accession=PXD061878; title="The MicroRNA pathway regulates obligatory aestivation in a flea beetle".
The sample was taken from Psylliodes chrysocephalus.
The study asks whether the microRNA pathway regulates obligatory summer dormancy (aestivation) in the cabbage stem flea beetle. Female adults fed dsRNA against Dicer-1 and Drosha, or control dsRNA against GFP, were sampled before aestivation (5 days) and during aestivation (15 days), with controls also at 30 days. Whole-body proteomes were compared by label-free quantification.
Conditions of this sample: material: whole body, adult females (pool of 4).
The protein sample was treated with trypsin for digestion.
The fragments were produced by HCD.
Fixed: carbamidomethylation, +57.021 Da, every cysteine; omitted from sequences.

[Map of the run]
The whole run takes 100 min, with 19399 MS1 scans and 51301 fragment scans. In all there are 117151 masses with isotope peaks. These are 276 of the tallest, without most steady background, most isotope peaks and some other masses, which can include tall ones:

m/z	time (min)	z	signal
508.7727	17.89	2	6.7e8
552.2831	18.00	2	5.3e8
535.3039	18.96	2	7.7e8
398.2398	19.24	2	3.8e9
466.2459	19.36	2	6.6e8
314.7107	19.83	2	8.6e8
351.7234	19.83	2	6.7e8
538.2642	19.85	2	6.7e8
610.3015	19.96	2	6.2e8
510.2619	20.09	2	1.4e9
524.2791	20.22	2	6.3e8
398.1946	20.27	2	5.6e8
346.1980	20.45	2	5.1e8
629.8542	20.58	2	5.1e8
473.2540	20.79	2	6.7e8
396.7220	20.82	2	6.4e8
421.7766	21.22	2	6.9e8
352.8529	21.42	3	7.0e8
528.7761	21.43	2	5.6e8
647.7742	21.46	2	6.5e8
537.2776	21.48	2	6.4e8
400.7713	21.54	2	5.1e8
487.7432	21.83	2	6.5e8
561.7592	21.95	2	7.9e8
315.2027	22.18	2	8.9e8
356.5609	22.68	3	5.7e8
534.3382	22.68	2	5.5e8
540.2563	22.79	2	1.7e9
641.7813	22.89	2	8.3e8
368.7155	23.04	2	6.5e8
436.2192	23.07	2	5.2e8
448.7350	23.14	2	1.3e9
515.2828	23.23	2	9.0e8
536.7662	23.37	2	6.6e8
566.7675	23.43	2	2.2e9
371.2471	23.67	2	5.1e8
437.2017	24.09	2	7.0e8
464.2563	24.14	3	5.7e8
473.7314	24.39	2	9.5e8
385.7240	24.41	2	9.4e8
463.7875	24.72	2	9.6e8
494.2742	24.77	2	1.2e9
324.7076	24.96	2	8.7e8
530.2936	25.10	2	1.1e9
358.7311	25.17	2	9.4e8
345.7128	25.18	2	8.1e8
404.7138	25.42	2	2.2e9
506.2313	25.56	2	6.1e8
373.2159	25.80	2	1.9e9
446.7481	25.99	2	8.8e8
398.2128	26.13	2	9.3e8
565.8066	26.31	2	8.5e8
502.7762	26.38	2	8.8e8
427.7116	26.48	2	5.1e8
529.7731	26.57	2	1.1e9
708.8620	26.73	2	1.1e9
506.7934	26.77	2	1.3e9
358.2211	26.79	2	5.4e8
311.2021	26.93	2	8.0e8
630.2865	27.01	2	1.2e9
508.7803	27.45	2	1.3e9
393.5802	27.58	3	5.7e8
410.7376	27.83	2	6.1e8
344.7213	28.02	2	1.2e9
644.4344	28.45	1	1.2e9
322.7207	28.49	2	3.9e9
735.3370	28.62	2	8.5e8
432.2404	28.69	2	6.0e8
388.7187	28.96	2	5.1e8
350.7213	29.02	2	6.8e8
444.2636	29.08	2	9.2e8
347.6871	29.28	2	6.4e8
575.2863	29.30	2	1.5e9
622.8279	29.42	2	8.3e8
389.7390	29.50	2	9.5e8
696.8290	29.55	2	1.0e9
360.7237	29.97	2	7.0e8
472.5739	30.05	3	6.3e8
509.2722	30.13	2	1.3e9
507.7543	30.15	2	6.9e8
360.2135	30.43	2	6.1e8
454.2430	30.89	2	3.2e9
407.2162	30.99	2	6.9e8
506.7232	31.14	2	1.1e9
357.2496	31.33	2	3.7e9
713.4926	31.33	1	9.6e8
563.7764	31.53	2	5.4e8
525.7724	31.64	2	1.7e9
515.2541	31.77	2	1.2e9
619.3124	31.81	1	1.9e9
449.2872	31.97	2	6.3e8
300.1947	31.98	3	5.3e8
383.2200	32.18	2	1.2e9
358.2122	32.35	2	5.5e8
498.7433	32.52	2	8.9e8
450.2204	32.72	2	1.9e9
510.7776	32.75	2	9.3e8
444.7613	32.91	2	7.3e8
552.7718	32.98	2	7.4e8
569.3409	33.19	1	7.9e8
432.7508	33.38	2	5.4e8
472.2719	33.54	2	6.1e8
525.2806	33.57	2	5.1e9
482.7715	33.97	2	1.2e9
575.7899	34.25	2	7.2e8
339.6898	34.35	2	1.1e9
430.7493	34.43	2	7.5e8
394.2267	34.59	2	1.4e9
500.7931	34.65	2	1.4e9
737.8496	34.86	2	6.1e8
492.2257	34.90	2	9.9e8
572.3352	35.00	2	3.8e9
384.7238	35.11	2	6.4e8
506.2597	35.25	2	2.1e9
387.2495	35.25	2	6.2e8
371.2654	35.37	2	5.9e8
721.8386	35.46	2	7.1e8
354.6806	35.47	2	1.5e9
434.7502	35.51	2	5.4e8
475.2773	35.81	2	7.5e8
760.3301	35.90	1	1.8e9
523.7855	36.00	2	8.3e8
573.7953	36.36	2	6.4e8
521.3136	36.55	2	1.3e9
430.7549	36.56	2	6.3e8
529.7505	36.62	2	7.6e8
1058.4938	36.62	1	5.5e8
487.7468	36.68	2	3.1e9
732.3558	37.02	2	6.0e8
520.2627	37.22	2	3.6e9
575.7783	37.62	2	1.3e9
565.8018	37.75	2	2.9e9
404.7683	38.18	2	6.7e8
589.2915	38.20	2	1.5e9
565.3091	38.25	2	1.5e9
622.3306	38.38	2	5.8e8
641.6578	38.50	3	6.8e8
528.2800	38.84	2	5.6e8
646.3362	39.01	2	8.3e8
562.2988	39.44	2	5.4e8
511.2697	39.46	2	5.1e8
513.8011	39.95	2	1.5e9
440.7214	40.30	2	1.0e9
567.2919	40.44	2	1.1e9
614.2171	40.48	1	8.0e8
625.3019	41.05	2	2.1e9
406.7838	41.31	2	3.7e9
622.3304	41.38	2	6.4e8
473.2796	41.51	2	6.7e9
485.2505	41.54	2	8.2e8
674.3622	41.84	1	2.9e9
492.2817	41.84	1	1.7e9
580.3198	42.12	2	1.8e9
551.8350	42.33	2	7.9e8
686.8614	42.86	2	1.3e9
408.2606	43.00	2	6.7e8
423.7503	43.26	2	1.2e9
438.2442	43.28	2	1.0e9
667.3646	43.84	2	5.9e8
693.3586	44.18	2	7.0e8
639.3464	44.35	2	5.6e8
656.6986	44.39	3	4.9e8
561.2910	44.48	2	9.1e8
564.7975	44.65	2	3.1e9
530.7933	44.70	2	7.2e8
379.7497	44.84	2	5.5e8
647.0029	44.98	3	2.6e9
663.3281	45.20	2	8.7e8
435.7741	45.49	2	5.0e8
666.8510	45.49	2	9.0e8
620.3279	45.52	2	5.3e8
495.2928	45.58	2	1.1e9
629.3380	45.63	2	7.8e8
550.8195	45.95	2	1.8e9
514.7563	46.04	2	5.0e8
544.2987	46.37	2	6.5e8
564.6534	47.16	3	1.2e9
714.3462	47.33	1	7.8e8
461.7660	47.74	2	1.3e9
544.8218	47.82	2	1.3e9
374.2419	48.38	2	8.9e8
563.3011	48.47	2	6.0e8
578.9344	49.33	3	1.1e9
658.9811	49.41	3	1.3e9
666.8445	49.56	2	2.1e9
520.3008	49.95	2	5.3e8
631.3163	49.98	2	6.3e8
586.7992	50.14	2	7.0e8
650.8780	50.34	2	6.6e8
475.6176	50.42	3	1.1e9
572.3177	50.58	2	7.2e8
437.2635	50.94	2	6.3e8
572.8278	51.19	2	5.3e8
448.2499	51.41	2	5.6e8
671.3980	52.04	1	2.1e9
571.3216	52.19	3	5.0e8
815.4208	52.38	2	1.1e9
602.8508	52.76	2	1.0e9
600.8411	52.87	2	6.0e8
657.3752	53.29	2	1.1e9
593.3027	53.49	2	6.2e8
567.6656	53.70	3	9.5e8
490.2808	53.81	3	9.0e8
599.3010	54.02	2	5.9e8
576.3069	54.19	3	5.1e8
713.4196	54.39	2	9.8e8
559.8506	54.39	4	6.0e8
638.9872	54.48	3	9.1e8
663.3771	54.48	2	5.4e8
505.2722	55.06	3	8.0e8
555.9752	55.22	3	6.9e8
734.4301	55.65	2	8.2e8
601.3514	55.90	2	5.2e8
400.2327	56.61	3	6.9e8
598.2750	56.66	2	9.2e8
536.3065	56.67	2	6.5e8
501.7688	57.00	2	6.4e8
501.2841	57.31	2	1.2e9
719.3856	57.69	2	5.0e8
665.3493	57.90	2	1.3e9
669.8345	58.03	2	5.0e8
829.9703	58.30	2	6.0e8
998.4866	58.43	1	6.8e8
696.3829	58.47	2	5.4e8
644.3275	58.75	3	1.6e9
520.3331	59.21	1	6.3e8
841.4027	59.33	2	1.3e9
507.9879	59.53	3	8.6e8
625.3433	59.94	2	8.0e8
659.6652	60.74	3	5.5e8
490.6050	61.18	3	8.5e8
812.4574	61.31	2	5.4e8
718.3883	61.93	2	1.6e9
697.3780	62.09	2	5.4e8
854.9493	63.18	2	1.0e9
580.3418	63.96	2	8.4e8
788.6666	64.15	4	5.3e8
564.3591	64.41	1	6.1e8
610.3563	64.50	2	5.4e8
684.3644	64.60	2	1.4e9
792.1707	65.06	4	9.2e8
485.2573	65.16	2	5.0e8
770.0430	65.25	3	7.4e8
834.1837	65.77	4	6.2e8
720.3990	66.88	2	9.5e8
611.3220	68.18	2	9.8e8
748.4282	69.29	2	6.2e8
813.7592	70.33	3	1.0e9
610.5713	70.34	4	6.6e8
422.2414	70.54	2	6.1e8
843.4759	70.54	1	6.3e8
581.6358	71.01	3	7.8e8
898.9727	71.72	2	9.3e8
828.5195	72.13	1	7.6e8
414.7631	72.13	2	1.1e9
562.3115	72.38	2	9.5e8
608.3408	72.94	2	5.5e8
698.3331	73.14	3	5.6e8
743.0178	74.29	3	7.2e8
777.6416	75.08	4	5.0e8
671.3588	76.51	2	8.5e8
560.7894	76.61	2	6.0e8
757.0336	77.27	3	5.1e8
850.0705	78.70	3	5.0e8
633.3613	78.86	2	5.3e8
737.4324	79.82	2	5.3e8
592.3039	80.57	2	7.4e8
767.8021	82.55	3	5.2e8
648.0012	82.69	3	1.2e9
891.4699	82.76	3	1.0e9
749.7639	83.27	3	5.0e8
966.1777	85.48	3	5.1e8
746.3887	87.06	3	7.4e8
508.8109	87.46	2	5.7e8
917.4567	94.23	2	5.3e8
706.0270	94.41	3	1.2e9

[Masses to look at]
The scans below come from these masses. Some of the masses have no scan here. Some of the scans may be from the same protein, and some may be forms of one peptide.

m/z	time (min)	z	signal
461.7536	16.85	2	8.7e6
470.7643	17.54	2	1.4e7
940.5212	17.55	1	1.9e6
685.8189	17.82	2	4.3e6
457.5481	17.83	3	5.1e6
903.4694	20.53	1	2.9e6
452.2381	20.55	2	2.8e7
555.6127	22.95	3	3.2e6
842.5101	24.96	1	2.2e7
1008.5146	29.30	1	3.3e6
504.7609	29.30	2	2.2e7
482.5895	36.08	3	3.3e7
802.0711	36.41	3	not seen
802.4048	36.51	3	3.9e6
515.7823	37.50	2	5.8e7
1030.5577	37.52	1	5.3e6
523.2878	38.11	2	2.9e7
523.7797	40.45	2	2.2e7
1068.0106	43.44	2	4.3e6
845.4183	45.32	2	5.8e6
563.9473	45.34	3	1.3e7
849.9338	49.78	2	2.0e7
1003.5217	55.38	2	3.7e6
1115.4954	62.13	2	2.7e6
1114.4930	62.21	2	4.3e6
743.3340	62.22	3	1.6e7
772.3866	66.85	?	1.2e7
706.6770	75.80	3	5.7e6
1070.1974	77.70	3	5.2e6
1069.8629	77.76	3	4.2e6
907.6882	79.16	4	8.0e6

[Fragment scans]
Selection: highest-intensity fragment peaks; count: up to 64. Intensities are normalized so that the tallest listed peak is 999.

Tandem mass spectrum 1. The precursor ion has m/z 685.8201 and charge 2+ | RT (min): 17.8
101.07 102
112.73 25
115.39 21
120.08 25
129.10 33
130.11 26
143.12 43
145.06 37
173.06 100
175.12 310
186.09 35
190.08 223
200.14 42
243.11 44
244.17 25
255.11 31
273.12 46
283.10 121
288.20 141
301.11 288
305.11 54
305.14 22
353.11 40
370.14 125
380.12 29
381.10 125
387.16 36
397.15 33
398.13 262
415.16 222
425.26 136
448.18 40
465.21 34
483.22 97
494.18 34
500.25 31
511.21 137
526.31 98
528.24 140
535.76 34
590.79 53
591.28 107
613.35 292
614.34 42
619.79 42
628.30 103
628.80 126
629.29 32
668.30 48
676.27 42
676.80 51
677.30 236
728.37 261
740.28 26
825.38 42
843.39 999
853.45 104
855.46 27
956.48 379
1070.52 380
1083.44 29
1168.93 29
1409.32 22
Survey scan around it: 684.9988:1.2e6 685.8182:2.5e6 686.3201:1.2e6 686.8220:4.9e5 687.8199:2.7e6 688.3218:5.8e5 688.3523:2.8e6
Marked peaks: 175.12: y1 | 288.20: y2 | 425.26: y3 | 526.31: y4 | 613.35: y5 | 728.37: y6 | 843.39: y7 | 956.48: y8 | 1070.52: y9 | 535.76: y9++ | 628.30: y11++ | 173.06: b2 | 301.11: b3 | 415.16: b4 | 528.24: b5 | 1083.44: b10 | 825.38: y7-H2O | 590.79: y10-H2O++ | 591.28: y10-NH3++ | 619.79: y11-NH3++ | 283.10: b3-H2O | 397.15: b4-H2O | 398.13: b4-NH3 | 511.21: b5-NH3 | 740.28: b7-H2O | 145.06: a2 | 273.12: a3 | 387.16: a4 | 500.25: a5 | 677.30: parent-NH3++ | 186.09: internal GQ | 243.11: internal QN | 101.07: Q immonium | 628.80: y11++ isotope
Putative IDs:
1. N[Deamidated]GQNIDDSTHIR - confident
Protein: non-specific serine/threonine protein kinase (PSYICH_LOCUS4557, A0A9P0CR31)

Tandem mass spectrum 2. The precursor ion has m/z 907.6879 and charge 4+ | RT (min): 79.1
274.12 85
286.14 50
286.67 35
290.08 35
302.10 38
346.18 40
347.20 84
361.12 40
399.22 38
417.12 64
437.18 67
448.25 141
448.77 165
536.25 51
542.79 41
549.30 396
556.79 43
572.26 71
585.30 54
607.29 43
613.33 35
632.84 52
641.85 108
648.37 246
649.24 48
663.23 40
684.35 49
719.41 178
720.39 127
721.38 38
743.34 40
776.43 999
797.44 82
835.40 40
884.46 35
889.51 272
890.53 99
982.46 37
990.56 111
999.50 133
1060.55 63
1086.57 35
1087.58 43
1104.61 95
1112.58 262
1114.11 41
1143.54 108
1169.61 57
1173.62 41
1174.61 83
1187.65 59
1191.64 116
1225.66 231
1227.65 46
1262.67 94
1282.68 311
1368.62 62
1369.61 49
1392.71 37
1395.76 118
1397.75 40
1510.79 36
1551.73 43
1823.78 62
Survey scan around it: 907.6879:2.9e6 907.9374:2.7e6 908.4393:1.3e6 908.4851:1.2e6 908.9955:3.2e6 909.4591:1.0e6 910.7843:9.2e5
Marked peaks: 347.20: y3 | 448.25: y4 | 549.30: y5 | 648.37: y6 | 719.41: y7 | 776.43: y8 | 889.51: y9 | 990.56: y10 | 1104.61: y11 | 1191.64: y12 | 1262.67: y13 | 1551.73: y15 | 684.35: b7 | 797.44: b8 | 399.22: b8++ | 884.46: b9 | 999.50: b10 | 1112.58: b11 | 556.79: b11++ | 1225.66: b12 | 613.33: b12++ | 1282.68: b13 | 641.85: b13++ | 1395.76: b14 | 1510.79: b15 | 1369.61: b26++ | 1087.58: y11-NH3 | 1173.62: y12-H2O | 1174.61: y12-NH3 | 632.84: b13-H2O++ | 290.08: internal CE | 302.10: internal DEG | 361.12: internal CEA | 417.12: internal DEGD
Putative IDs:
1. GGTAFLHISDLLGIDEGDYTCEASNTLGAVTTTAR picked at isotope +1 - confident
Protein: non-specific serine/threonine protein kinase (PSYICH_LOCUS4557, A0A9P0CR31)

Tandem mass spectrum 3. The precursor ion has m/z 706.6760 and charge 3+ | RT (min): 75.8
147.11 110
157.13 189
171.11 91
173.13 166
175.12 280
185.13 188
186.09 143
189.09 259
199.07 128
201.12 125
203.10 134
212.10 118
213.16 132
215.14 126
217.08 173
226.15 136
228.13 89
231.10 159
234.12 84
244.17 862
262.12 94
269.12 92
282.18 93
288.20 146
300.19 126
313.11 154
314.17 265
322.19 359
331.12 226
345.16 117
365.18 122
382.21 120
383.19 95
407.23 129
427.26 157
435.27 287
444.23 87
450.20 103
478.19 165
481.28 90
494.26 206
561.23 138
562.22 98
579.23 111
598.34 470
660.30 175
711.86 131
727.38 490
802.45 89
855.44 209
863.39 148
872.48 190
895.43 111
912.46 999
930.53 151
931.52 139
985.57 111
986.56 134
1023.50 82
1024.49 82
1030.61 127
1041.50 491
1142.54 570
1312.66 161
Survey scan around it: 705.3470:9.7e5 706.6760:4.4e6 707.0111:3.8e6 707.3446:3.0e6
Marked peaks: 175.12: y1 | 322.19: y2 | 435.27: y3 | 598.34: y4 | 727.38: y5 | 855.44: y6 | 912.46: y7 | 1041.50: y8 | 1142.54: y9 | 1312.66: y11 | 217.08: b2 | 331.12: b3 | 478.19: b4 | 863.39: b8 | 895.43: y7-NH3 | 1023.50: y8-H2O | 711.86: y12-H2O++ | 199.07: b2-H2O | 313.11: b3-H2O | 561.23: b5-H2O | 562.22: b5-NH3 | 660.30: b6-H2O | 189.09: a2 | 450.20: a4 | 171.11: internal GL | 173.13: internal TV-CO | 186.09: internal QG | 201.12: internal TV | 203.10: internal TE-CO | 215.14: internal LT | 228.13: internal VQ | 231.10: internal TE | 234.12: internal NF-CO | 262.12: internal NF
Putative IDs:
1. DTNFTVQGLTEGQEYLFR - confident
Protein: non-specific serine/threonine protein kinase (PSYICH_LOCUS4557, A0A9P0CR31)

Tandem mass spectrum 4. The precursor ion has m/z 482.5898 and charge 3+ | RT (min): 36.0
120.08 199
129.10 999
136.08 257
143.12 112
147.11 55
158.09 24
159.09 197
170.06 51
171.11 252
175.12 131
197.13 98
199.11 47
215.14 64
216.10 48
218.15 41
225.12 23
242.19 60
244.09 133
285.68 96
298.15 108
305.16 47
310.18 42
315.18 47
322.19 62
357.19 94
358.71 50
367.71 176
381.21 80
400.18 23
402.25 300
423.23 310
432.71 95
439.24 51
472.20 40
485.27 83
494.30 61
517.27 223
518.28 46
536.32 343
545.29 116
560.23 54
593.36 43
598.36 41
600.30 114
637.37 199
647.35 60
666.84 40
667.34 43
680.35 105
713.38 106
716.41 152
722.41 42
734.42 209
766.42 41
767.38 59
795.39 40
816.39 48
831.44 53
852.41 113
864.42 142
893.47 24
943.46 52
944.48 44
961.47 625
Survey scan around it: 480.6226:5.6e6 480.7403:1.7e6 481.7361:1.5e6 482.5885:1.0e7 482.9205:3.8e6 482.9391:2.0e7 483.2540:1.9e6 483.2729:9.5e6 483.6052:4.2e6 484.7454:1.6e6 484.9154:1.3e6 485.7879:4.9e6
Marked peaks: 175.12: y1 | 402.25: y4 | 517.27: y5 | 767.38: y7 | 864.42: y8 | 432.71: y8++ | 961.47: y9 | 545.29: y10++ | 666.84: y12++ | 171.11: b2 | 357.19: b3 | 766.42: b7 | 158.09: y1-NH3 | 943.46: y9-H2O | 143.12: a2 | 560.23: internal PPSYD | 136.08: Y immonium | 159.09: W immonium | 667.34: y12++ isotope
Putative IDs:
1. LGWKPPSYDGGLR - confident
Protein: non-specific serine/threonine protein kinase (PSYICH_LOCUS4557, A0A9P0CR31)

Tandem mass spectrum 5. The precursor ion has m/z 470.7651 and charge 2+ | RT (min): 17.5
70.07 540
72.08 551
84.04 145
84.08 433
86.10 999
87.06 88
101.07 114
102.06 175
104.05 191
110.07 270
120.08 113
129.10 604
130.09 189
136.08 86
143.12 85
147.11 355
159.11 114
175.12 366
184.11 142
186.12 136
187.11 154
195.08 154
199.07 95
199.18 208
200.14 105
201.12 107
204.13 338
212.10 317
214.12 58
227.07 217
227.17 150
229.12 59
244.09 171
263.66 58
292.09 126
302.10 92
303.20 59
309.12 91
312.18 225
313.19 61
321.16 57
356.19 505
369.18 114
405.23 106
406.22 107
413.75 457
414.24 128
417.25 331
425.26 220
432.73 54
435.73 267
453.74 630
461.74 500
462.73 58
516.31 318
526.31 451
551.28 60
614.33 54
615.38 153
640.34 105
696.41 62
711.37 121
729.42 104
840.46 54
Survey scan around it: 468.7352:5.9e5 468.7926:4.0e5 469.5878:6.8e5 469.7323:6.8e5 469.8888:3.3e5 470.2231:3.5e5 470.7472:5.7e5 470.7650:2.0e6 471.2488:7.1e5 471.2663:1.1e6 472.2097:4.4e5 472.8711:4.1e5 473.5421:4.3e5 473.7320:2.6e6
Marked peaks: 147.11: y1 | 204.13: y2 | 303.20: y3 | 417.25: y4 | 516.31: y5 | 615.38: y6 | 729.42: y7 | 212.10: b2 | 129.10: y1-H2O | 130.09: y1-NH3 | 186.12: y2-H2O | 187.11: y2-NH3 | 405.23: y8-NH3++ | 195.08: b2-NH3 | 309.12: b3-NH3 | 87.06: a1 | 184.11: a2 | 313.19: internal NVV | 70.07: P immonium | 72.08: V immonium | 84.08: K-NH3 immonium
Putative IDs:
1. NPNVVNVGK - confident
Protein: non-specific serine/threonine protein kinase (PSYICH_LOCUS4557, A0A9P0CR31)

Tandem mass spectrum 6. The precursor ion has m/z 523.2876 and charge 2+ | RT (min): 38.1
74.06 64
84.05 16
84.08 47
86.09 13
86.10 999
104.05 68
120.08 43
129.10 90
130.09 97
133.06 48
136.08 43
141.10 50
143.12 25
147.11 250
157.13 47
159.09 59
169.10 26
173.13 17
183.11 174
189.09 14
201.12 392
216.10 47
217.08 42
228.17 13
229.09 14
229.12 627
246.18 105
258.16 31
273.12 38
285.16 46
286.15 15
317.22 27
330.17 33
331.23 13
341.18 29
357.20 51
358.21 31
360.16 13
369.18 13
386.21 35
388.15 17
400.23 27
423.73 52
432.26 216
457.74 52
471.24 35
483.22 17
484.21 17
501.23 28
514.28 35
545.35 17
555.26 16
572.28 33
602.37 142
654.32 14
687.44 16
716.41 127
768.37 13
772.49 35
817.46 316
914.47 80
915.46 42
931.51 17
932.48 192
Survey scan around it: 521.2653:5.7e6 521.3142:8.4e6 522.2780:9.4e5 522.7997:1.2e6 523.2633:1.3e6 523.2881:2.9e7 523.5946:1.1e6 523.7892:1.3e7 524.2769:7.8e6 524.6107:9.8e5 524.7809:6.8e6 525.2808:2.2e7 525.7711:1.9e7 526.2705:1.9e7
Marked peaks: 147.11: y1 | 246.18: y2 | 432.26: y3 | 545.35: y4 | 602.37: y5 | 716.41: y6 | 817.46: y7 | 932.48: y8 | 229.12: b2 | 330.17: b3 | 501.23: b5 | 129.10: y1-H2O | 130.09: y1-NH3 | 228.17: y2-H2O | 400.23: y7-H2O++ | 914.47: y8-H2O | 915.46: y8-NH3 | 457.74: y8-H2O++ | 483.22: b5-H2O | 201.12: a2 | 514.28: parent-H2O++ | 189.09: internal DT-CO | 216.10: internal TN | 217.08: internal DT | 258.16: internal WV-CO | 273.12: internal TNG | 285.16: internal NGI | 286.15: internal WV | 386.21: internal TNGI | 388.15: internal DTNG | 471.24: internal NGIW | 74.06: T immonium | 84.08: K-NH3 immonium | 86.10: L/I immonium | 159.09: W immonium
Putative IDs:
1. LDTNGIWVK - confident
Protein: non-specific serine/threonine protein kinase (PSYICH_LOCUS4557, A0A9P0CR31)

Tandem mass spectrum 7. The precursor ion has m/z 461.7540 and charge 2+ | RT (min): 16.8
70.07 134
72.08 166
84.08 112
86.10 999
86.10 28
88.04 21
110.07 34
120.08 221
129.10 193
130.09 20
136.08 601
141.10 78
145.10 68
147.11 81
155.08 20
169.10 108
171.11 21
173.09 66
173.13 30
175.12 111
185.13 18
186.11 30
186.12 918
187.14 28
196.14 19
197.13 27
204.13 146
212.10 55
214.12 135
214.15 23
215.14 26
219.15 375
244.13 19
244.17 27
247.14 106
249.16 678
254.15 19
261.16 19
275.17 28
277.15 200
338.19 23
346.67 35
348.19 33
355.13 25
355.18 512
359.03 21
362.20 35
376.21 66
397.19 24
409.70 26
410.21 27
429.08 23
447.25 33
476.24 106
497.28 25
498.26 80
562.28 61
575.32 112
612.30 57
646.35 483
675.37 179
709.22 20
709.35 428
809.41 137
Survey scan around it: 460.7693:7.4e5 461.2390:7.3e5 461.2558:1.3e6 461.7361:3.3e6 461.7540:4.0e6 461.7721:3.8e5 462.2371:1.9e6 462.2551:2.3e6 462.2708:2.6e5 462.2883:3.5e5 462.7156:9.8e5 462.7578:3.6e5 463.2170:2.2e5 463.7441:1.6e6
Marked peaks: 147.11: y1 | 204.13: y2 | 275.17: y3 | 362.20: y4 | 476.24: y5 | 575.32: y6 | 646.35: y7 | 809.41: y8 | 277.15: b2 | 348.19: b3 | 447.25: b4 | 129.10: y1-H2O | 130.09: y1-NH3 | 186.12: y2-H2O | 173.09: y4-NH3++ | 249.16: a2 | 171.11: internal AV | 214.12: internal VN | 72.08: V immonium | 84.08: K-NH3 immonium | 86.10: L/I immonium | 136.08: Y immonium
Putative IDs:
1. IYAVNSAGK - confident
Protein: non-specific serine/threonine protein kinase (PSYICH_LOCUS4557, A0A9P0CR31)

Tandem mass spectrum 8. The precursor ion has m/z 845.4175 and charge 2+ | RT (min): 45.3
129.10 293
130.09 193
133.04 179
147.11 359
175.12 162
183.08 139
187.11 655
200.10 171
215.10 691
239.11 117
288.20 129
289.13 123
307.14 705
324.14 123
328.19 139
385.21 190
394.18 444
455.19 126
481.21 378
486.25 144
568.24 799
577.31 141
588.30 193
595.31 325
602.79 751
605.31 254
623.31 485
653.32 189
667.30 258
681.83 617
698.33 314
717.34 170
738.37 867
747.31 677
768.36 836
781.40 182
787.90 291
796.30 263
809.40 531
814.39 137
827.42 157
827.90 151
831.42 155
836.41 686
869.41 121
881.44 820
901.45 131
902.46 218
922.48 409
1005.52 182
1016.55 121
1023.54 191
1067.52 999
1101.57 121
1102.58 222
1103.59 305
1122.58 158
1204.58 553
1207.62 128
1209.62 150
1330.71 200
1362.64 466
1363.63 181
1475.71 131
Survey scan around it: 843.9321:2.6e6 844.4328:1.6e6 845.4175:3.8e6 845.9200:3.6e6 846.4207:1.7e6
Marked peaks: 147.11: y1 | 307.14: y2 | 394.18: y3 | 481.21: y4 | 568.24: y5 | 667.30: y6 | 768.36: y7 | 881.44: y8 | 1067.52: y9 | 1204.58: y10 | 602.79: y10++ | 653.32: y11++ | 1362.64: y12 | 681.83: y12++ | 1475.71: y13 | 738.37: y13++ | 787.90: y14++ | 215.10: b2 | 328.19: b3 | 385.21: b4 | 486.25: b5 | 623.31: b6 | 809.40: b7 | 922.48: b8 | 1023.54: b9 | 1209.62: b11 | 129.10: y1-H2O | 130.09: y1-NH3 | 289.13: y2-H2O | 1005.52: b9-H2O | 187.11: a2 | 781.40: a7 | 836.41: parent-H2O++ | 239.11: internal TH | 324.14: internal HW | 133.04: C(cam) immonium
Putative IDs:
1. DVLGTHWITVSSSCK - confident
Protein: non-specific serine/threonine protein kinase (PSYICH_LOCUS4557, A0A9P0CR31)

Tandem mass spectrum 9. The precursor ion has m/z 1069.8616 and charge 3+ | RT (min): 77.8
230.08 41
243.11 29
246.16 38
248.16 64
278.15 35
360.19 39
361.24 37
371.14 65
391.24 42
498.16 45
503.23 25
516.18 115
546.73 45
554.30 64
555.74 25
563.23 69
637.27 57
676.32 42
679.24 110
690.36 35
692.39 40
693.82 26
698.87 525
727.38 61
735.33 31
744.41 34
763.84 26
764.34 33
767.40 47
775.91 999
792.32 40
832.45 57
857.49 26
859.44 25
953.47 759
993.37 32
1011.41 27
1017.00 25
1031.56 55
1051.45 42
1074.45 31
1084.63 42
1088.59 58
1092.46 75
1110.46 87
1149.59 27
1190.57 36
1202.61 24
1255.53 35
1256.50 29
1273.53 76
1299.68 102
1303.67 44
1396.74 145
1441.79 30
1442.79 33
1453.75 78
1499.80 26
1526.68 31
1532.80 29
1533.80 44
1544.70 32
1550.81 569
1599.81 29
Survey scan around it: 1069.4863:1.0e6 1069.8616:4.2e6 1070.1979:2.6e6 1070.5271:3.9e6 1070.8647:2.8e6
Marked peaks: 248.16: y2 | 361.24: y3 | 692.39: y6 | 1031.56: y9 | 1088.59: y10 | 1299.68: y12 | 1396.74: y13 | 698.87: y13++ | 1453.75: y14 | 727.38: y14++ | 1550.81: y15 | 775.91: y15++ | 832.45: y16++ | 230.08: b2 | 1011.41: b11 | 1110.46: b12 | 1273.53: b13 | 1544.70: b16 | 690.36: y13-NH3++ | 1532.80: y15-H2O | 1533.80: y15-NH3 | 767.40: y15-NH3++ | 1092.46: b12-H2O | 1255.53: b13-H2O | 1256.50: b13-NH3 | 1526.68: b16-H2O
Putative IDs:
1. NDSGSASGSFTVYITGLPGPPNGPLETTEITK - probable
Protein: non-specific serine/threonine protein kinase (PSYICH_LOCUS4557, A0A9P0CR31)

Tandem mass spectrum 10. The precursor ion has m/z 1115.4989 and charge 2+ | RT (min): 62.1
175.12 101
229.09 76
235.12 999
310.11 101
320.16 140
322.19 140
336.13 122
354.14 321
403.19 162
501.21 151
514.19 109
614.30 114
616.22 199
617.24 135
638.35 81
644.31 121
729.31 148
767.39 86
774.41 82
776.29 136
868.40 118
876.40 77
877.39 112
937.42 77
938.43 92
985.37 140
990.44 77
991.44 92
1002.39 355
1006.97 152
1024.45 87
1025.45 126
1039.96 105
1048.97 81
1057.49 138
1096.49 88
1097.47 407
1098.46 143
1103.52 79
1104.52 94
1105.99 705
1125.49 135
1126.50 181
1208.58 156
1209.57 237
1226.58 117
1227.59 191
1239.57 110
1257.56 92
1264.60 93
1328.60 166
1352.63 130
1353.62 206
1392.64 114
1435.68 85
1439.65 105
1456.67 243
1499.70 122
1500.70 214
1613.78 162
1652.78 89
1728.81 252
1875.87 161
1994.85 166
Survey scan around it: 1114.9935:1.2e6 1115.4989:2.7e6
Marked peaks: 175.12: y1 | 322.19: y2 | 614.30: y4 | 937.42: y7 | 1024.45: y8 | 1125.49: y9 | 1353.62: y11 | 1500.70: y12 | 1613.78: y13 | 1728.81: y14 | 1875.87: y15 | 938.43: y15++ | 1006.97: y16++ | 1057.49: y17++ | 354.14: b3 | 501.21: b4 | 616.22: b5 | 729.31: b6 | 876.40: b7 | 1104.52: b9 | 1048.97: y17-NH3++ | 336.13: b3-H2O | 1105.99: parent-H2O++ | 1025.45: y8 isotope | 1126.50: y9 isotope
Putative IDs:
1. DTHFDLFN[Deamidated]LTSGHEYEFR picked at isotope +1 - probable
Protein: non-specific serine/threonine protein kinase (PSYICH_LOCUS4557, A0A9P0CR31)

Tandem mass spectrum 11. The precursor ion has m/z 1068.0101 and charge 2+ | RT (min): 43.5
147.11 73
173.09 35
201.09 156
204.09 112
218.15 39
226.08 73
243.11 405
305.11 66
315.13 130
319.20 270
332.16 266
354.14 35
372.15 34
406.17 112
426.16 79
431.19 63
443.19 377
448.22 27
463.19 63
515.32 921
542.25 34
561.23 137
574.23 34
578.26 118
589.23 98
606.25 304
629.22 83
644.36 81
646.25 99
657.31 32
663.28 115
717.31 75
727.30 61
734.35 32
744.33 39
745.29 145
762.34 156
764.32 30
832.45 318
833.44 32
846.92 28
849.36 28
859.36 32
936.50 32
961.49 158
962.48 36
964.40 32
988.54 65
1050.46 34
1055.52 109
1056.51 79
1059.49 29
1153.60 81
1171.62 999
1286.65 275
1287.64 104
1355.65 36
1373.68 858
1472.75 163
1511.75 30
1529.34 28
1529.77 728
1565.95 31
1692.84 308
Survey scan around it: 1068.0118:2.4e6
Marked peaks: 147.11: y1 | 218.15: y2 | 319.20: y3 | 515.32: y5 | 644.36: y6 | 832.45: y8 | 961.49: y9 | 1171.62: y11 | 1286.65: y12 | 1373.68: y13 | 1472.75: y14 | 1529.77: y15 | 1692.84: y16 | 846.92: y16++ | 201.09: b2 | 315.13: b3 | 443.19: b4 | 606.25: b5 | 663.28: b6 | 762.34: b7 | 849.36: b8 | 964.40: b9 | 1153.60: y11-H2O | 1355.65: y13-H2O | 1511.75: y15-H2O | 426.16: b4-NH3 | 589.23: b5-NH3 | 646.25: b6-NH3 | 744.33: b7-H2O | 173.09: a2 | 578.26: a5 | 734.35: a7 | 1059.49: parent-NH3++ | 243.11: internal NQ | 354.14: internal ENQ-H2O | 372.15: internal ENQ | 406.17: internal NQY | 448.22: internal QYGV | 463.19: internal NQYG | 657.31: internal PLESTE
Putative IDs:
1. AENQYGVSDPLESTEPVTAK - confident
Protein: non-specific serine/threonine protein kinase (PSYICH_LOCUS4557, A0A9P0CR31)

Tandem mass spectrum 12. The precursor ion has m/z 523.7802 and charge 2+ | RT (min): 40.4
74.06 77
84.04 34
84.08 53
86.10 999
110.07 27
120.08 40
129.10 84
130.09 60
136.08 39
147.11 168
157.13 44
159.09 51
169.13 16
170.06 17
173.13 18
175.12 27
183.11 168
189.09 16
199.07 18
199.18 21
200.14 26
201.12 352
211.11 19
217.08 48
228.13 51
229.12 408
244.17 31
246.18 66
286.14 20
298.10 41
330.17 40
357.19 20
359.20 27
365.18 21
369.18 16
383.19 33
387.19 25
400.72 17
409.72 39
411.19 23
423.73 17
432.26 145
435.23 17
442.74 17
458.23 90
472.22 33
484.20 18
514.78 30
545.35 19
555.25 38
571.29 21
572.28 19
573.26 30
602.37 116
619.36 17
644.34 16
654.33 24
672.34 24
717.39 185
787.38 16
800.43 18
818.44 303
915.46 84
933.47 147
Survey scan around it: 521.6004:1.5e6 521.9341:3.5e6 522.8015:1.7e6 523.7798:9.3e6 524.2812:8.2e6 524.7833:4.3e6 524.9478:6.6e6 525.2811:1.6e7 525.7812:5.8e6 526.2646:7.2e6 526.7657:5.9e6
Against scan 6, the neutral mass is about 0.99 Da heavier. Shared peaks include scan 6's b2, b3, y1, y2, y3, y4 and y5. Shifted by that mass: that scan's y6 to 717.39, y7 to 818.44, y8 to 933.47.
Marked peaks: 147.11: y1 | 246.18: y2 | 432.26: y3 | 545.35: y4 | 602.37: y5 | 717.39: y6 | 359.20: y6++ | 818.44: y7 | 409.72: y7++ | 933.47: y8 | 229.12: b2 | 330.17: b3 | 129.10: y1-H2O | 130.09: y1-NH3 | 800.43: y7-H2O | 400.72: y7-H2O++ | 915.46: y8-H2O | 458.23: y8-H2O++ | 211.11: b2-H2O | 484.20: b5-H2O | 201.12: a2 | 514.78: parent-H2O++ | 189.09: internal DT-CO | 199.07: internal DT-H2O | 217.08: internal DT | 357.19: internal GIW | 387.19: internal TN[Deamidated]GI | 472.22: internal N[Deamidated]GIW | 74.06: T immonium | 84.08: K-NH3 immonium | 86.10: L/I immonium | 159.09: W immonium
Putative IDs:
1. LDTN[Deamidated]GIWVK - confident
Protein: non-specific serine/threonine protein kinase (PSYICH_LOCUS4557, A0A9P0CR31)

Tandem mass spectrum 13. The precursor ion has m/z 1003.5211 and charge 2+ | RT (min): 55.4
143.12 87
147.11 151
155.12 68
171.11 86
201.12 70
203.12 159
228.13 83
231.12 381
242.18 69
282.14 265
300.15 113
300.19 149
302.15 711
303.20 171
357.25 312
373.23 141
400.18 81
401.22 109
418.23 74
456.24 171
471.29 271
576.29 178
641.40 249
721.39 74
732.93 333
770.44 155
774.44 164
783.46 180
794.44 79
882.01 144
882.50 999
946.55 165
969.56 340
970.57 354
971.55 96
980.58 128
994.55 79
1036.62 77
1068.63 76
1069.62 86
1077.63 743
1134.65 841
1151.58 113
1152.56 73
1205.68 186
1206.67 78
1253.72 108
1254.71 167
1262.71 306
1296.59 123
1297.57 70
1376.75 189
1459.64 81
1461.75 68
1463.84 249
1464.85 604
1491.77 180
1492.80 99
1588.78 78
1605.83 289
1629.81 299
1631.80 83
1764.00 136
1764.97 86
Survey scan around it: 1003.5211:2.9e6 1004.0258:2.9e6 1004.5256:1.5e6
Marked peaks: 147.11: y1 | 357.25: y3 | 471.29: y4 | 641.40: y6 | 770.44: y7 | 980.58: y9 | 1077.63: y10 | 1134.65: y11 | 1205.68: y12 | 1262.71: y13 | 1376.75: y14 | 1491.77: y15 | 1605.83: y16 | 231.12: b2 | 302.15: b3 | 401.22: b4 | 1631.80: b17-H2O | 203.12: a2 | 373.23: a4 | 143.12: internal AV-CO | 171.11: internal AV | 228.13: internal IN | 282.14: internal LEG-H2O | 300.15: internal LEG | 400.18: internal AVND
Putative IDs:
1. VMAVNDNGAGPPLEGINPIK - confident
Protein: non-specific serine/threonine protein kinase (PSYICH_LOCUS4557, A0A9P0CR31)
Probable second peptide in the scan: IKPTTPIGQVPVLEIDGVK (2+, m/z 1002.59): 242.18: b2 | 303.20: y3 | 418.23: y4 | 969.56: y9 | 1068.63: y10 | 1253.72: y12 | 1463.84: y14

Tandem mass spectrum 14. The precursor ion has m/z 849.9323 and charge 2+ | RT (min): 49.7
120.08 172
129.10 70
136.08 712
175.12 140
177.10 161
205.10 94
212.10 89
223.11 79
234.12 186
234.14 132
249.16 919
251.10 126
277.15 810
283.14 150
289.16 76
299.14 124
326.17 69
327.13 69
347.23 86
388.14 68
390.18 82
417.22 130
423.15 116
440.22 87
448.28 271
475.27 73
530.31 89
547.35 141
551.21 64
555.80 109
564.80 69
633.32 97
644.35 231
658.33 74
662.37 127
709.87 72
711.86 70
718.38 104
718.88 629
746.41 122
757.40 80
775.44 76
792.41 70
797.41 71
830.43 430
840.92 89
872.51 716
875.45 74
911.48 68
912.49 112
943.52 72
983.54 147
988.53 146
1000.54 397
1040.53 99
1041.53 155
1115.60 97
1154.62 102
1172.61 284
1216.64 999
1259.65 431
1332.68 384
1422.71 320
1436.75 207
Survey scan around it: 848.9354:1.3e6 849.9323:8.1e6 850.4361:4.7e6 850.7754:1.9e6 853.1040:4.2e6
Marked peaks: 234.14: y2 | 347.23: y3 | 448.28: y4 | 547.35: y5 | 662.37: y6 | 872.51: y8 | 1115.60: y10 | 1172.61: y11 | 1259.65: y12 | 1422.71: y13 | 711.86: y13++ | 277.15: b2 | 440.22: b3 | 129.10: y1-H2O | 983.54: y9-NH3 | 1154.62: y11-H2O | 249.16: a2 | 223.11: internal YS-CO | 251.10: internal YS | 299.14: internal YY-CO | 326.17: internal PLD | 327.13: internal YY | 388.14: internal SGDQ | 423.15: internal YSGD | 136.08: Y immonium
Putative IDs:
1. IYYSGDQPLDVTLSK - confident
Protein: non-specific serine/threonine protein kinase (PSYICH_LOCUS4557, A0A9P0CR31)

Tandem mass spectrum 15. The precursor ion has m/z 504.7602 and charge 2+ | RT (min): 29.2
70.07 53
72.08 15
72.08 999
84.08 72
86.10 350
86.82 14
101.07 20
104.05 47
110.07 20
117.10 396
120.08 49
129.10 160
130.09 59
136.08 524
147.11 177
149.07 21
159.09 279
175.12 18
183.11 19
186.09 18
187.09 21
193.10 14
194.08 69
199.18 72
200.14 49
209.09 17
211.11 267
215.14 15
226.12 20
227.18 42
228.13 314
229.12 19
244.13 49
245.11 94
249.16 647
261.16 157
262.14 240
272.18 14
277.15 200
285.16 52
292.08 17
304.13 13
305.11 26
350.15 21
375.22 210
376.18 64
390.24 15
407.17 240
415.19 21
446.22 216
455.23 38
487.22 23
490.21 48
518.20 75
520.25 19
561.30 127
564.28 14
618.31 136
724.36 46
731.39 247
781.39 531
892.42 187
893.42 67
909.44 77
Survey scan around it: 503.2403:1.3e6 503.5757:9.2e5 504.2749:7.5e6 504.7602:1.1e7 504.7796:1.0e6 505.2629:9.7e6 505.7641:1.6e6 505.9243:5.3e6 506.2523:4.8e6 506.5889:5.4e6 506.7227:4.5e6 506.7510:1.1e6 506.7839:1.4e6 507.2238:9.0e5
Marked peaks: 147.11: y1 | 262.14: y2 | 375.22: y3 | 561.30: y4 | 724.36: y5 | 781.39: y6 | 909.44: y7 | 455.23: y7++ | 228.13: b2 | 285.16: b3 | 129.10: y1-H2O | 130.09: y1-NH3 | 244.13: y2-H2O | 245.11: y2-NH3 | 892.42: y7-NH3 | 446.22: y7-H2O++ | 211.11: b2-NH3 | 200.14: a2 | 186.09: internal QG | 229.12: internal ID | 350.15: internal YW | 407.17: internal GYW | 415.19: internal WID | 520.25: internal GYWI | 72.08: V immonium | 84.08: K-NH3 immonium | 86.10: L/I immonium | 101.07: Q immonium | 136.08: Y immonium | 159.09: W immonium
Putative IDs:
1. VQGYWIDK - confident
Protein: non-specific serine/threonine protein kinase (PSYICH_LOCUS4557, A0A9P0CR31)

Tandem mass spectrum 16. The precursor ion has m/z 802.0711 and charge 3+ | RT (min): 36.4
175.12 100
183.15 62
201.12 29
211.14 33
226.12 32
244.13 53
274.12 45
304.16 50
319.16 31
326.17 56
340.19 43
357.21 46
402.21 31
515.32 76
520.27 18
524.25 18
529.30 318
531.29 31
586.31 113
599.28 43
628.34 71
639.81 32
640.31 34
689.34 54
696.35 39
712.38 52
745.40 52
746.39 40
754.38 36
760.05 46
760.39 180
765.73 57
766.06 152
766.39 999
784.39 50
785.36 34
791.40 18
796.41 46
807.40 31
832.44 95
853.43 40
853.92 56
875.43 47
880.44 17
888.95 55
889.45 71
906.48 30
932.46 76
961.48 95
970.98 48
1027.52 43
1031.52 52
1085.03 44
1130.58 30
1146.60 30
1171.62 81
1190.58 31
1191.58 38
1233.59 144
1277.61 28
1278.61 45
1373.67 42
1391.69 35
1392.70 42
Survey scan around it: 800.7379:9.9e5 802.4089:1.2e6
Against scan 11, this peptide measures about 269.19 Da heavier. Recurring here: scan 11's y5, y8, y9, y11 and y13. Shifted by that mass: that scan's b4 to 712.38 (b6 here), b5 to 875.43 (b7 here), b6 to 932.46 (b8 here), b7 to 1031.52 (b9 here), b9 to 1233.59 (b11 here).
Marked peaks: 515.32: y5 | 745.40: y7 | 832.44: y8 | 961.48: y9 | 1171.62: y11 | 586.31: y11++ | 1373.67: y13 | 712.38: b6 | 875.43: b7 | 932.46: b8 | 1031.52: b9 | 1233.59: b11 | 201.12: y2-NH3 | 1085.03: b20-H2O++ | 796.41: parent-NH3+++ | 226.12: internal GVS-H2O | 244.13: internal GVS | 326.17: internal DPL | 340.19: internal PLE
Putative IDs:
1. IRAENQYGVSDPLESTEPVTAK - probable
Protein: non-specific serine/threonine protein kinase (PSYICH_LOCUS4557, A0A9P0CR31)

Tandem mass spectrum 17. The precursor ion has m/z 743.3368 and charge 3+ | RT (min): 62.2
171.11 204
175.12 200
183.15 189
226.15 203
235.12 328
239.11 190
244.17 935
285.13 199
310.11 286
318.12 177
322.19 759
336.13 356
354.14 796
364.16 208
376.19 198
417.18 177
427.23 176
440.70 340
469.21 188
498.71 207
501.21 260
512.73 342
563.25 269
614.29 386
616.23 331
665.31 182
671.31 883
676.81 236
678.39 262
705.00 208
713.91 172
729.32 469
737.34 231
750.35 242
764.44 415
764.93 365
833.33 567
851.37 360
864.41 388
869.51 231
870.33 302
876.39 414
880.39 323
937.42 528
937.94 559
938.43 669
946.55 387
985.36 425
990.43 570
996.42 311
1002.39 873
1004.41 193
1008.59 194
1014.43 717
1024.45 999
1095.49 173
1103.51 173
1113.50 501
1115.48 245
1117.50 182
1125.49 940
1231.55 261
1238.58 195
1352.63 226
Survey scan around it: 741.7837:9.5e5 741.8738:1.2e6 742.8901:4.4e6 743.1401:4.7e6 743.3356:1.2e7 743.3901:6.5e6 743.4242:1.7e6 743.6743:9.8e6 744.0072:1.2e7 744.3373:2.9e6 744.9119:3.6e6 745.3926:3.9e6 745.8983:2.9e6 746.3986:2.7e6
Marked peaks: 175.12: y1 | 322.19: y2 | 614.29: y4 | 880.39: y6 | 440.70: y6++ | 937.42: y7 | 469.21: y7++ | 1024.45: y8 | 512.73: y8++ | 1125.49: y9 | 563.25: y9++ | 1238.58: y10 | 1352.63: y11 | 676.81: y11++ | 750.35: y12++ | 864.41: y14++ | 937.94: y15++ | 671.31: y16+++ | 705.00: y17+++ | 354.14: b3 | 501.21: b4 | 616.23: b5 | 729.32: b6 | 876.39: b7 | 990.43: b8 | 1103.51: b9 | 336.13: b3-H2O | 737.34: parent-H2O+++ | 239.11: internal TH | 285.13: internal HF | 376.19: internal FDL
Putative IDs:
1. DTHFDLFNLTSGHEYEFR - confident
Protein: non-specific serine/threonine protein kinase (PSYICH_LOCUS4557, A0A9P0CR31)

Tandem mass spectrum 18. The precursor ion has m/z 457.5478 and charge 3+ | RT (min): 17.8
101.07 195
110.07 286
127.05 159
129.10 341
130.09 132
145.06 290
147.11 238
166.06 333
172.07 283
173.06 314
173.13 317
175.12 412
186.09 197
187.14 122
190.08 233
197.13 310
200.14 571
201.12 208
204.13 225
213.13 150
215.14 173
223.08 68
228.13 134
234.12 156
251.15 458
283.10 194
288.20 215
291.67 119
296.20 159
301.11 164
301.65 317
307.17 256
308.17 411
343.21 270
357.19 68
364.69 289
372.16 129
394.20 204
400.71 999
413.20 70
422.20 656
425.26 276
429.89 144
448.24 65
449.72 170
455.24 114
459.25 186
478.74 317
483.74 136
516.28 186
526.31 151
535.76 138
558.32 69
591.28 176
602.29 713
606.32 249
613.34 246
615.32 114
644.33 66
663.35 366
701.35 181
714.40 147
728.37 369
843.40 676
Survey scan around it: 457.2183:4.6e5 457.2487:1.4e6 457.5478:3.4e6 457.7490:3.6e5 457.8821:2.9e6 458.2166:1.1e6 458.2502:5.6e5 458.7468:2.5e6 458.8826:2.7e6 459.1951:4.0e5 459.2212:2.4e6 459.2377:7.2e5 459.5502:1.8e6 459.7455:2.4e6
The same neutral mass as scan 1, at another charge and at about the same time. Recurring here: that scan's y1, y2, y3, y4, y5, y6, y7 and y9++.
Marked peaks: 175.12: y1 | 288.20: y2 | 425.26: y3 | 213.13: y3++ | 526.31: y4 | 613.34: y5 | 307.17: y5++ | 728.37: y6 | 364.69: y6++ | 843.40: y7 | 422.20: y7++ | 478.74: y8++ | 535.76: y9++ | 173.06: b2 | 301.11: b3 | 413.20: y7-H2O++ | 591.28: y10-NH3++ | 283.10: b3-H2O | 145.06: a2 | 101.07: Q immonium | 110.07: H immonium
Putative IDs:
1. N[Deamidated]GQNIDDSTHIR - probable
2. NGQ[Deamidated]NIDDSTHIR - unlikely
The peaks do not settle the modification site.
Protein: non-specific serine/threonine protein kinase (PSYICH_LOCUS4557, A0A9P0CR31)

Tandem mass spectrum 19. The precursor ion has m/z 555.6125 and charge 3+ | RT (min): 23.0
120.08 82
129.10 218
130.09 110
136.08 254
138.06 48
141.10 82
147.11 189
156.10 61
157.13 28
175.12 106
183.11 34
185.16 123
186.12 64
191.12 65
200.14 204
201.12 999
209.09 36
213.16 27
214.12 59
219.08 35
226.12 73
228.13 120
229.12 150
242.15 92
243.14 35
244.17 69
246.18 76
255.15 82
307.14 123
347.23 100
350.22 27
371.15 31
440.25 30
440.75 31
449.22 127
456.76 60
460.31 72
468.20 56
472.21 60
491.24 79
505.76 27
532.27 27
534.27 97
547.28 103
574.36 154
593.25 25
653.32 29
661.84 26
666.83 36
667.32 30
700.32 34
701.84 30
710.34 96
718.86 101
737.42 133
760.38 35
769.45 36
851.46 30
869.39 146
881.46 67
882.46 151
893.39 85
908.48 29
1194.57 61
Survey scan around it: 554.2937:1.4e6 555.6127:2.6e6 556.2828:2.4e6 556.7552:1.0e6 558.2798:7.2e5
Marked peaks: 147.11: y1 | 246.18: y2 | 347.23: y3 | 460.31: y4 | 574.36: y5 | 737.42: y6 | 851.46: y7 | 908.48: y8 | 1194.57: y11 | 661.84: y12++ | 718.86: y13++ | 229.12: b2 | 700.32: b6 | 710.34: b13++ | 129.10: y1-H2O | 130.09: y1-NH3 | 653.32: y12-NH3++ | 201.12: a2 | 200.14: internal IN-CO | 228.13: internal IN | 243.14: internal NK | 472.21: internal NKND | 136.08: Y immonium
Putative IDs:
1. DINKNDGGNYNLTVK - confident
Protein: non-specific serine/threonine protein kinase (PSYICH_LOCUS4557, A0A9P0CR31)

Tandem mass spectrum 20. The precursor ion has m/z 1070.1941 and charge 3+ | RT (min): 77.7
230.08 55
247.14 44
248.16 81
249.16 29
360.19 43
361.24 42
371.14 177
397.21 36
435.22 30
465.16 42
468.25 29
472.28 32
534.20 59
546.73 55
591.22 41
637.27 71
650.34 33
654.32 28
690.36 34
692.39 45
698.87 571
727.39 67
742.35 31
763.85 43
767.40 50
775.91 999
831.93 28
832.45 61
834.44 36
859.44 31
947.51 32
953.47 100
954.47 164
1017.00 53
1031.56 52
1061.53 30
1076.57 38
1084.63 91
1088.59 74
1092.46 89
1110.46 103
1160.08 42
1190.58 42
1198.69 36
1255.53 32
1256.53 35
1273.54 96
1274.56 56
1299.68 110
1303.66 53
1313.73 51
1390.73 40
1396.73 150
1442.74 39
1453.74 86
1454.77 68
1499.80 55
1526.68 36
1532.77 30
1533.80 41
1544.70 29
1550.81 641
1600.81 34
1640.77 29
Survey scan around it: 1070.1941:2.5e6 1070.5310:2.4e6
Marked peaks: 248.16: y2 | 361.24: y3 | 692.39: y6 | 1031.56: y9 | 1088.59: y10 | 1299.68: y12 | 650.34: y12++ | 1396.73: y13 | 698.87: y13++ | 1453.74: y14 | 727.39: y14++ | 1550.81: y15 | 775.91: y15++ | 832.45: y16++ | 230.08: b2 | 1110.46: b12 | 1273.54: b13 | 1544.70: b16 | 472.28: y4-H2O | 690.36: y13-NH3++ | 1533.80: y15-NH3 | 767.40: y15-NH3++ | 1092.46: b12-H2O | 1255.53: b13-H2O | 1256.53: b13-NH3 | 1526.68: b16-H2O | 397.21: internal GPLE | 435.22: internal SFTV
Putative IDs:
1. NDSGSASGSFTVYITGLPGPPNGPLETTEITK picked at isotope +1 - probable
Protein: non-specific serine/threonine protein kinase (PSYICH_LOCUS4557, A0A9P0CR31)

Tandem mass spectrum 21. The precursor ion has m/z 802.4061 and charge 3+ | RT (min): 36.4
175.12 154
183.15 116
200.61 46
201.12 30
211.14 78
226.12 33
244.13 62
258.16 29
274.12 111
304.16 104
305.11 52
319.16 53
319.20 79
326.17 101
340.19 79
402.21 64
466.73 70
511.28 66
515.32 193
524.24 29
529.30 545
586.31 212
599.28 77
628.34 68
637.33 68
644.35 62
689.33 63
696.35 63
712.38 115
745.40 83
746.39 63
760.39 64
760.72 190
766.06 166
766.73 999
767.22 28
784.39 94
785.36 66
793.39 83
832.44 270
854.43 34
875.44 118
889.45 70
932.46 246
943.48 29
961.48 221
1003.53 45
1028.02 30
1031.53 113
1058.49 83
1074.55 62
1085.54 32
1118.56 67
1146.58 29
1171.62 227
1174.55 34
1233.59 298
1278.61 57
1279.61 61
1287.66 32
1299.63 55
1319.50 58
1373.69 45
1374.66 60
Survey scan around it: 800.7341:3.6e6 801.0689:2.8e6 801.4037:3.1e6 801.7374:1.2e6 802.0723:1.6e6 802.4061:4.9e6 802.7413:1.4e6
Marked peaks: 319.20: y3 | 515.32: y5 | 258.16: y5++ | 644.35: y6 | 745.40: y7 | 832.44: y8 | 961.48: y9 | 1171.62: y11 | 586.31: y11++ | 1373.69: y13 | 712.38: b6 | 875.44: b7 | 932.46: b8 | 466.73: b8++ | 1031.53: b9 | 1118.56: b10 | 1233.59: b11 | 201.12: y2-NH3 | 943.48: y9-H2O | 1003.53: a9 | 226.12: internal GVS-H2O | 244.13: internal GVS | 326.17: internal DPL | 340.19: internal PLE
Putative IDs:
1. IRAENQYGVSDPLESTEPVTAK picked at isotope +1 - confident
Protein: non-specific serine/threonine protein kinase (PSYICH_LOCUS4557, A0A9P0CR31)

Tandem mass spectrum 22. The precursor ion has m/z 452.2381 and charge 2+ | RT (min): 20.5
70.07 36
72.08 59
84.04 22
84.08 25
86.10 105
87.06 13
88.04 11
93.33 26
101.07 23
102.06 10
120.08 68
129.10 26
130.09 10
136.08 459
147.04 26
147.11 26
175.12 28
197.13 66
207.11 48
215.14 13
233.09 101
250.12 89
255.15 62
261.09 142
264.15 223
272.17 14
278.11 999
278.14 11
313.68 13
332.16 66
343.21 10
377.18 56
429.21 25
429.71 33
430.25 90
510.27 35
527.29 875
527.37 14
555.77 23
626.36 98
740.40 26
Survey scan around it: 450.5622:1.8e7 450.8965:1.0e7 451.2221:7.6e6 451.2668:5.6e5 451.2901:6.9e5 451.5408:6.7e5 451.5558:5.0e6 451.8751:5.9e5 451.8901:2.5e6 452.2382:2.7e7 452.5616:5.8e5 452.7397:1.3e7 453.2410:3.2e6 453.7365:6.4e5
Marked peaks: 175.12: y1 | 272.17: y2 | 343.21: y3 | 527.29: y5 | 264.15: y5++ | 626.36: y6 | 313.68: y6++ | 740.40: y7 | 278.11: b2 | 377.18: b3 | 255.15: y2-NH3 | 207.11: y4-NH3++ | 510.27: y5-NH3 | 261.09: b2-NH3 | 250.12: a2 | 197.13: internal VP | 70.07: P immonium | 72.08: V immonium | 87.06: N immonium | 136.08: Y immonium
Putative IDs:
1. YNVPSAPR - confident
Protein: non-specific serine/threonine protein kinase (PSYICH_LOCUS4557, A0A9P0CR31)

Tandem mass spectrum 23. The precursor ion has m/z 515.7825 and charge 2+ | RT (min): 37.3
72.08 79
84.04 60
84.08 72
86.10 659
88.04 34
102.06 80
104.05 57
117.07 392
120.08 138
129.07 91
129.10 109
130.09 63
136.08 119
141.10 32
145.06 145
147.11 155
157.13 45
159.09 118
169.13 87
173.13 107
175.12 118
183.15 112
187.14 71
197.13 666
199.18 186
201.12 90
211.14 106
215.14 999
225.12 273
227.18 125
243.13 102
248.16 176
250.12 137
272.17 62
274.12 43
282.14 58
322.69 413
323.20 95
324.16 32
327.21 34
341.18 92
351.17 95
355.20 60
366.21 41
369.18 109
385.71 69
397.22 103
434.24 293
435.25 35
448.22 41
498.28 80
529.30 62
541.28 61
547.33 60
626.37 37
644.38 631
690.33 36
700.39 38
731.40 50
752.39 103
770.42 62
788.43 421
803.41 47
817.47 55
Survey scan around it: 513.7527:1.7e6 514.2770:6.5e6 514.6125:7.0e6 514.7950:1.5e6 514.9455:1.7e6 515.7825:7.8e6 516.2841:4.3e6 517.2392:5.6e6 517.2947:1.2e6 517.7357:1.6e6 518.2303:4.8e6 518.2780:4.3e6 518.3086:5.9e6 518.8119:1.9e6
Marked peaks: 147.11: y1 | 248.16: y2 | 434.24: y3 | 547.33: y4 | 644.38: y5 | 322.69: y5++ | 731.40: y6 | 366.21: y6++ | 788.43: y7 | 243.13: b2 | 129.10: y1-H2O | 130.09: y1-NH3 | 626.37: y5-H2O | 770.42: y7-H2O | 385.71: y7-H2O++ | 225.12: b2-H2O | 282.14: b3-H2O | 369.18: b4-H2O | 102.06: a1 | 215.14: a2 | 117.07: internal GS-CO | 145.06: internal GS | 183.15: internal PL-CO | 211.14: internal PL | 355.20: internal IGSP | 397.22: internal PLW | 84.04: E-H2O immonium | 84.08: K-NH3 immonium | 86.10: L/I immonium | 159.09: W immonium
Putative IDs:
1. EIGSPLWTK - confident
Protein: non-specific serine/threonine protein kinase (PSYICH_LOCUS4557, A0A9P0CR31)

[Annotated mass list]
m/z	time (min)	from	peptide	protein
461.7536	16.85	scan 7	IYAVNSAGK	non-specific serine/threonine protein kinase (A0A9P0CR31)
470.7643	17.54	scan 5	NPNVVNVGK	non-specific serine/threonine protein kinase (A0A9P0CR31)
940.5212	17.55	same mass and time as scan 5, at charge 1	NPNVVNVGK	non-specific serine/threonine protein kinase (A0A9P0CR31)
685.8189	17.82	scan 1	N[Deamidated]GQNIDDSTHIR	non-specific serine/threonine protein kinase (A0A9P0CR31)
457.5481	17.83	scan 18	N[Deamidated]GQNIDDSTHIR (site uncertain)	non-specific serine/threonine protein kinase (A0A9P0CR31)
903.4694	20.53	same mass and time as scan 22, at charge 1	YNVPSAPR	non-specific serine/threonine protein kinase (A0A9P0CR31)
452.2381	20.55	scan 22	YNVPSAPR	non-specific serine/threonine protein kinase (A0A9P0CR31)
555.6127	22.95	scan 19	DINKNDGGNYNLTVK	non-specific serine/threonine protein kinase (A0A9P0CR31)
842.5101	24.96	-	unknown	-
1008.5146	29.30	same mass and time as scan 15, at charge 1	VQGYWIDK	non-specific serine/threonine protein kinase (A0A9P0CR31)
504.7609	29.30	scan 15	VQGYWIDK	non-specific serine/threonine protein kinase (A0A9P0CR31)
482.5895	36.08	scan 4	LGWKPPSYDGGLR	non-specific serine/threonine protein kinase (A0A9P0CR31)
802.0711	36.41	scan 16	IRAENQYGVSDPLESTEPVTAK	non-specific serine/threonine protein kinase (A0A9P0CR31)
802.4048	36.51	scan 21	IRAENQYGVSDPLESTEPVTAK picked at isotope +1	non-specific serine/threonine protein kinase (A0A9P0CR31)
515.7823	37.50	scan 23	EIGSPLWTK	non-specific serine/threonine protein kinase (A0A9P0CR31)
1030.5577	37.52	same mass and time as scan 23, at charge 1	EIGSPLWTK	non-specific serine/threonine protein kinase (A0A9P0CR31)
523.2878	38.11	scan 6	LDTNGIWVK	non-specific serine/threonine protein kinase (A0A9P0CR31)
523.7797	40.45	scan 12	LDTN[Deamidated]GIWVK	non-specific serine/threonine protein kinase (A0A9P0CR31)
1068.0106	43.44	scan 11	AENQYGVSDPLESTEPVTAK	non-specific serine/threonine protein kinase (A0A9P0CR31)
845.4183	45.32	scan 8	DVLGTHWITVSSSCK	non-specific serine/threonine protein kinase (A0A9P0CR31)
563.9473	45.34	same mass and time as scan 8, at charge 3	DVLGTHWITVSSSCK	non-specific serine/threonine protein kinase (A0A9P0CR31)
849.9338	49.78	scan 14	IYYSGDQPLDVTLSK	non-specific serine/threonine protein kinase (A0A9P0CR31)
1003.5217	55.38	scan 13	VMAVNDNGAGPPLEGINPIK	non-specific serine/threonine protein kinase (A0A9P0CR31)
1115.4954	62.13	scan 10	DTHFDLFN[Deamidated]LTSGHEYEFR picked at isotope +1	non-specific serine/threonine protein kinase (A0A9P0CR31)
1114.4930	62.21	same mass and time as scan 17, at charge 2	DTHFDLFNLTSGHEYEFR	non-specific serine/threonine protein kinase (A0A9P0CR31)
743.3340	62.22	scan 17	DTHFDLFNLTSGHEYEFR	non-specific serine/threonine protein kinase (A0A9P0CR31)
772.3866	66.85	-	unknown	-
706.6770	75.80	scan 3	DTNFTVQGLTEGQEYLFR	non-specific serine/threonine protein kinase (A0A9P0CR31)
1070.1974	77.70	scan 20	NDSGSASGSFTVYITGLPGPPNGPLETTEITK picked at isotope +1	non-specific serine/threonine protein kinase (A0A9P0CR31)
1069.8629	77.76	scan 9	NDSGSASGSFTVYITGLPGPPNGPLETTEITK	non-specific serine/threonine protein kinase (A0A9P0CR31)
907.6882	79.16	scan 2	GGTAFLHISDLLGIDEGDYTCEASNTLGAVTTTAR picked at isotope +1	non-specific serine/threonine protein kinase (A0A9P0CR31)

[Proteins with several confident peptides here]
- Scans 1, 2, 3, 4, 5, 6, 7, 8, 9, 10, 11, 12, 13, 14, 15, 16, 17, 18, 19, 20, 21, 22 and 23: 18 peptides of non-specific serine/threonine protein kinase (PSYICH_LOCUS4557, A0A9P0CR31). These scans cover residues 6948-6956, 6981-7002, 7065-7082, 7107-7123, 7150-7158, 7184-7192, 7265-7299, 7327-7353, 7367-7413, 7418-7430, 7440-7492 and 7531-7538 of its 8904 residues.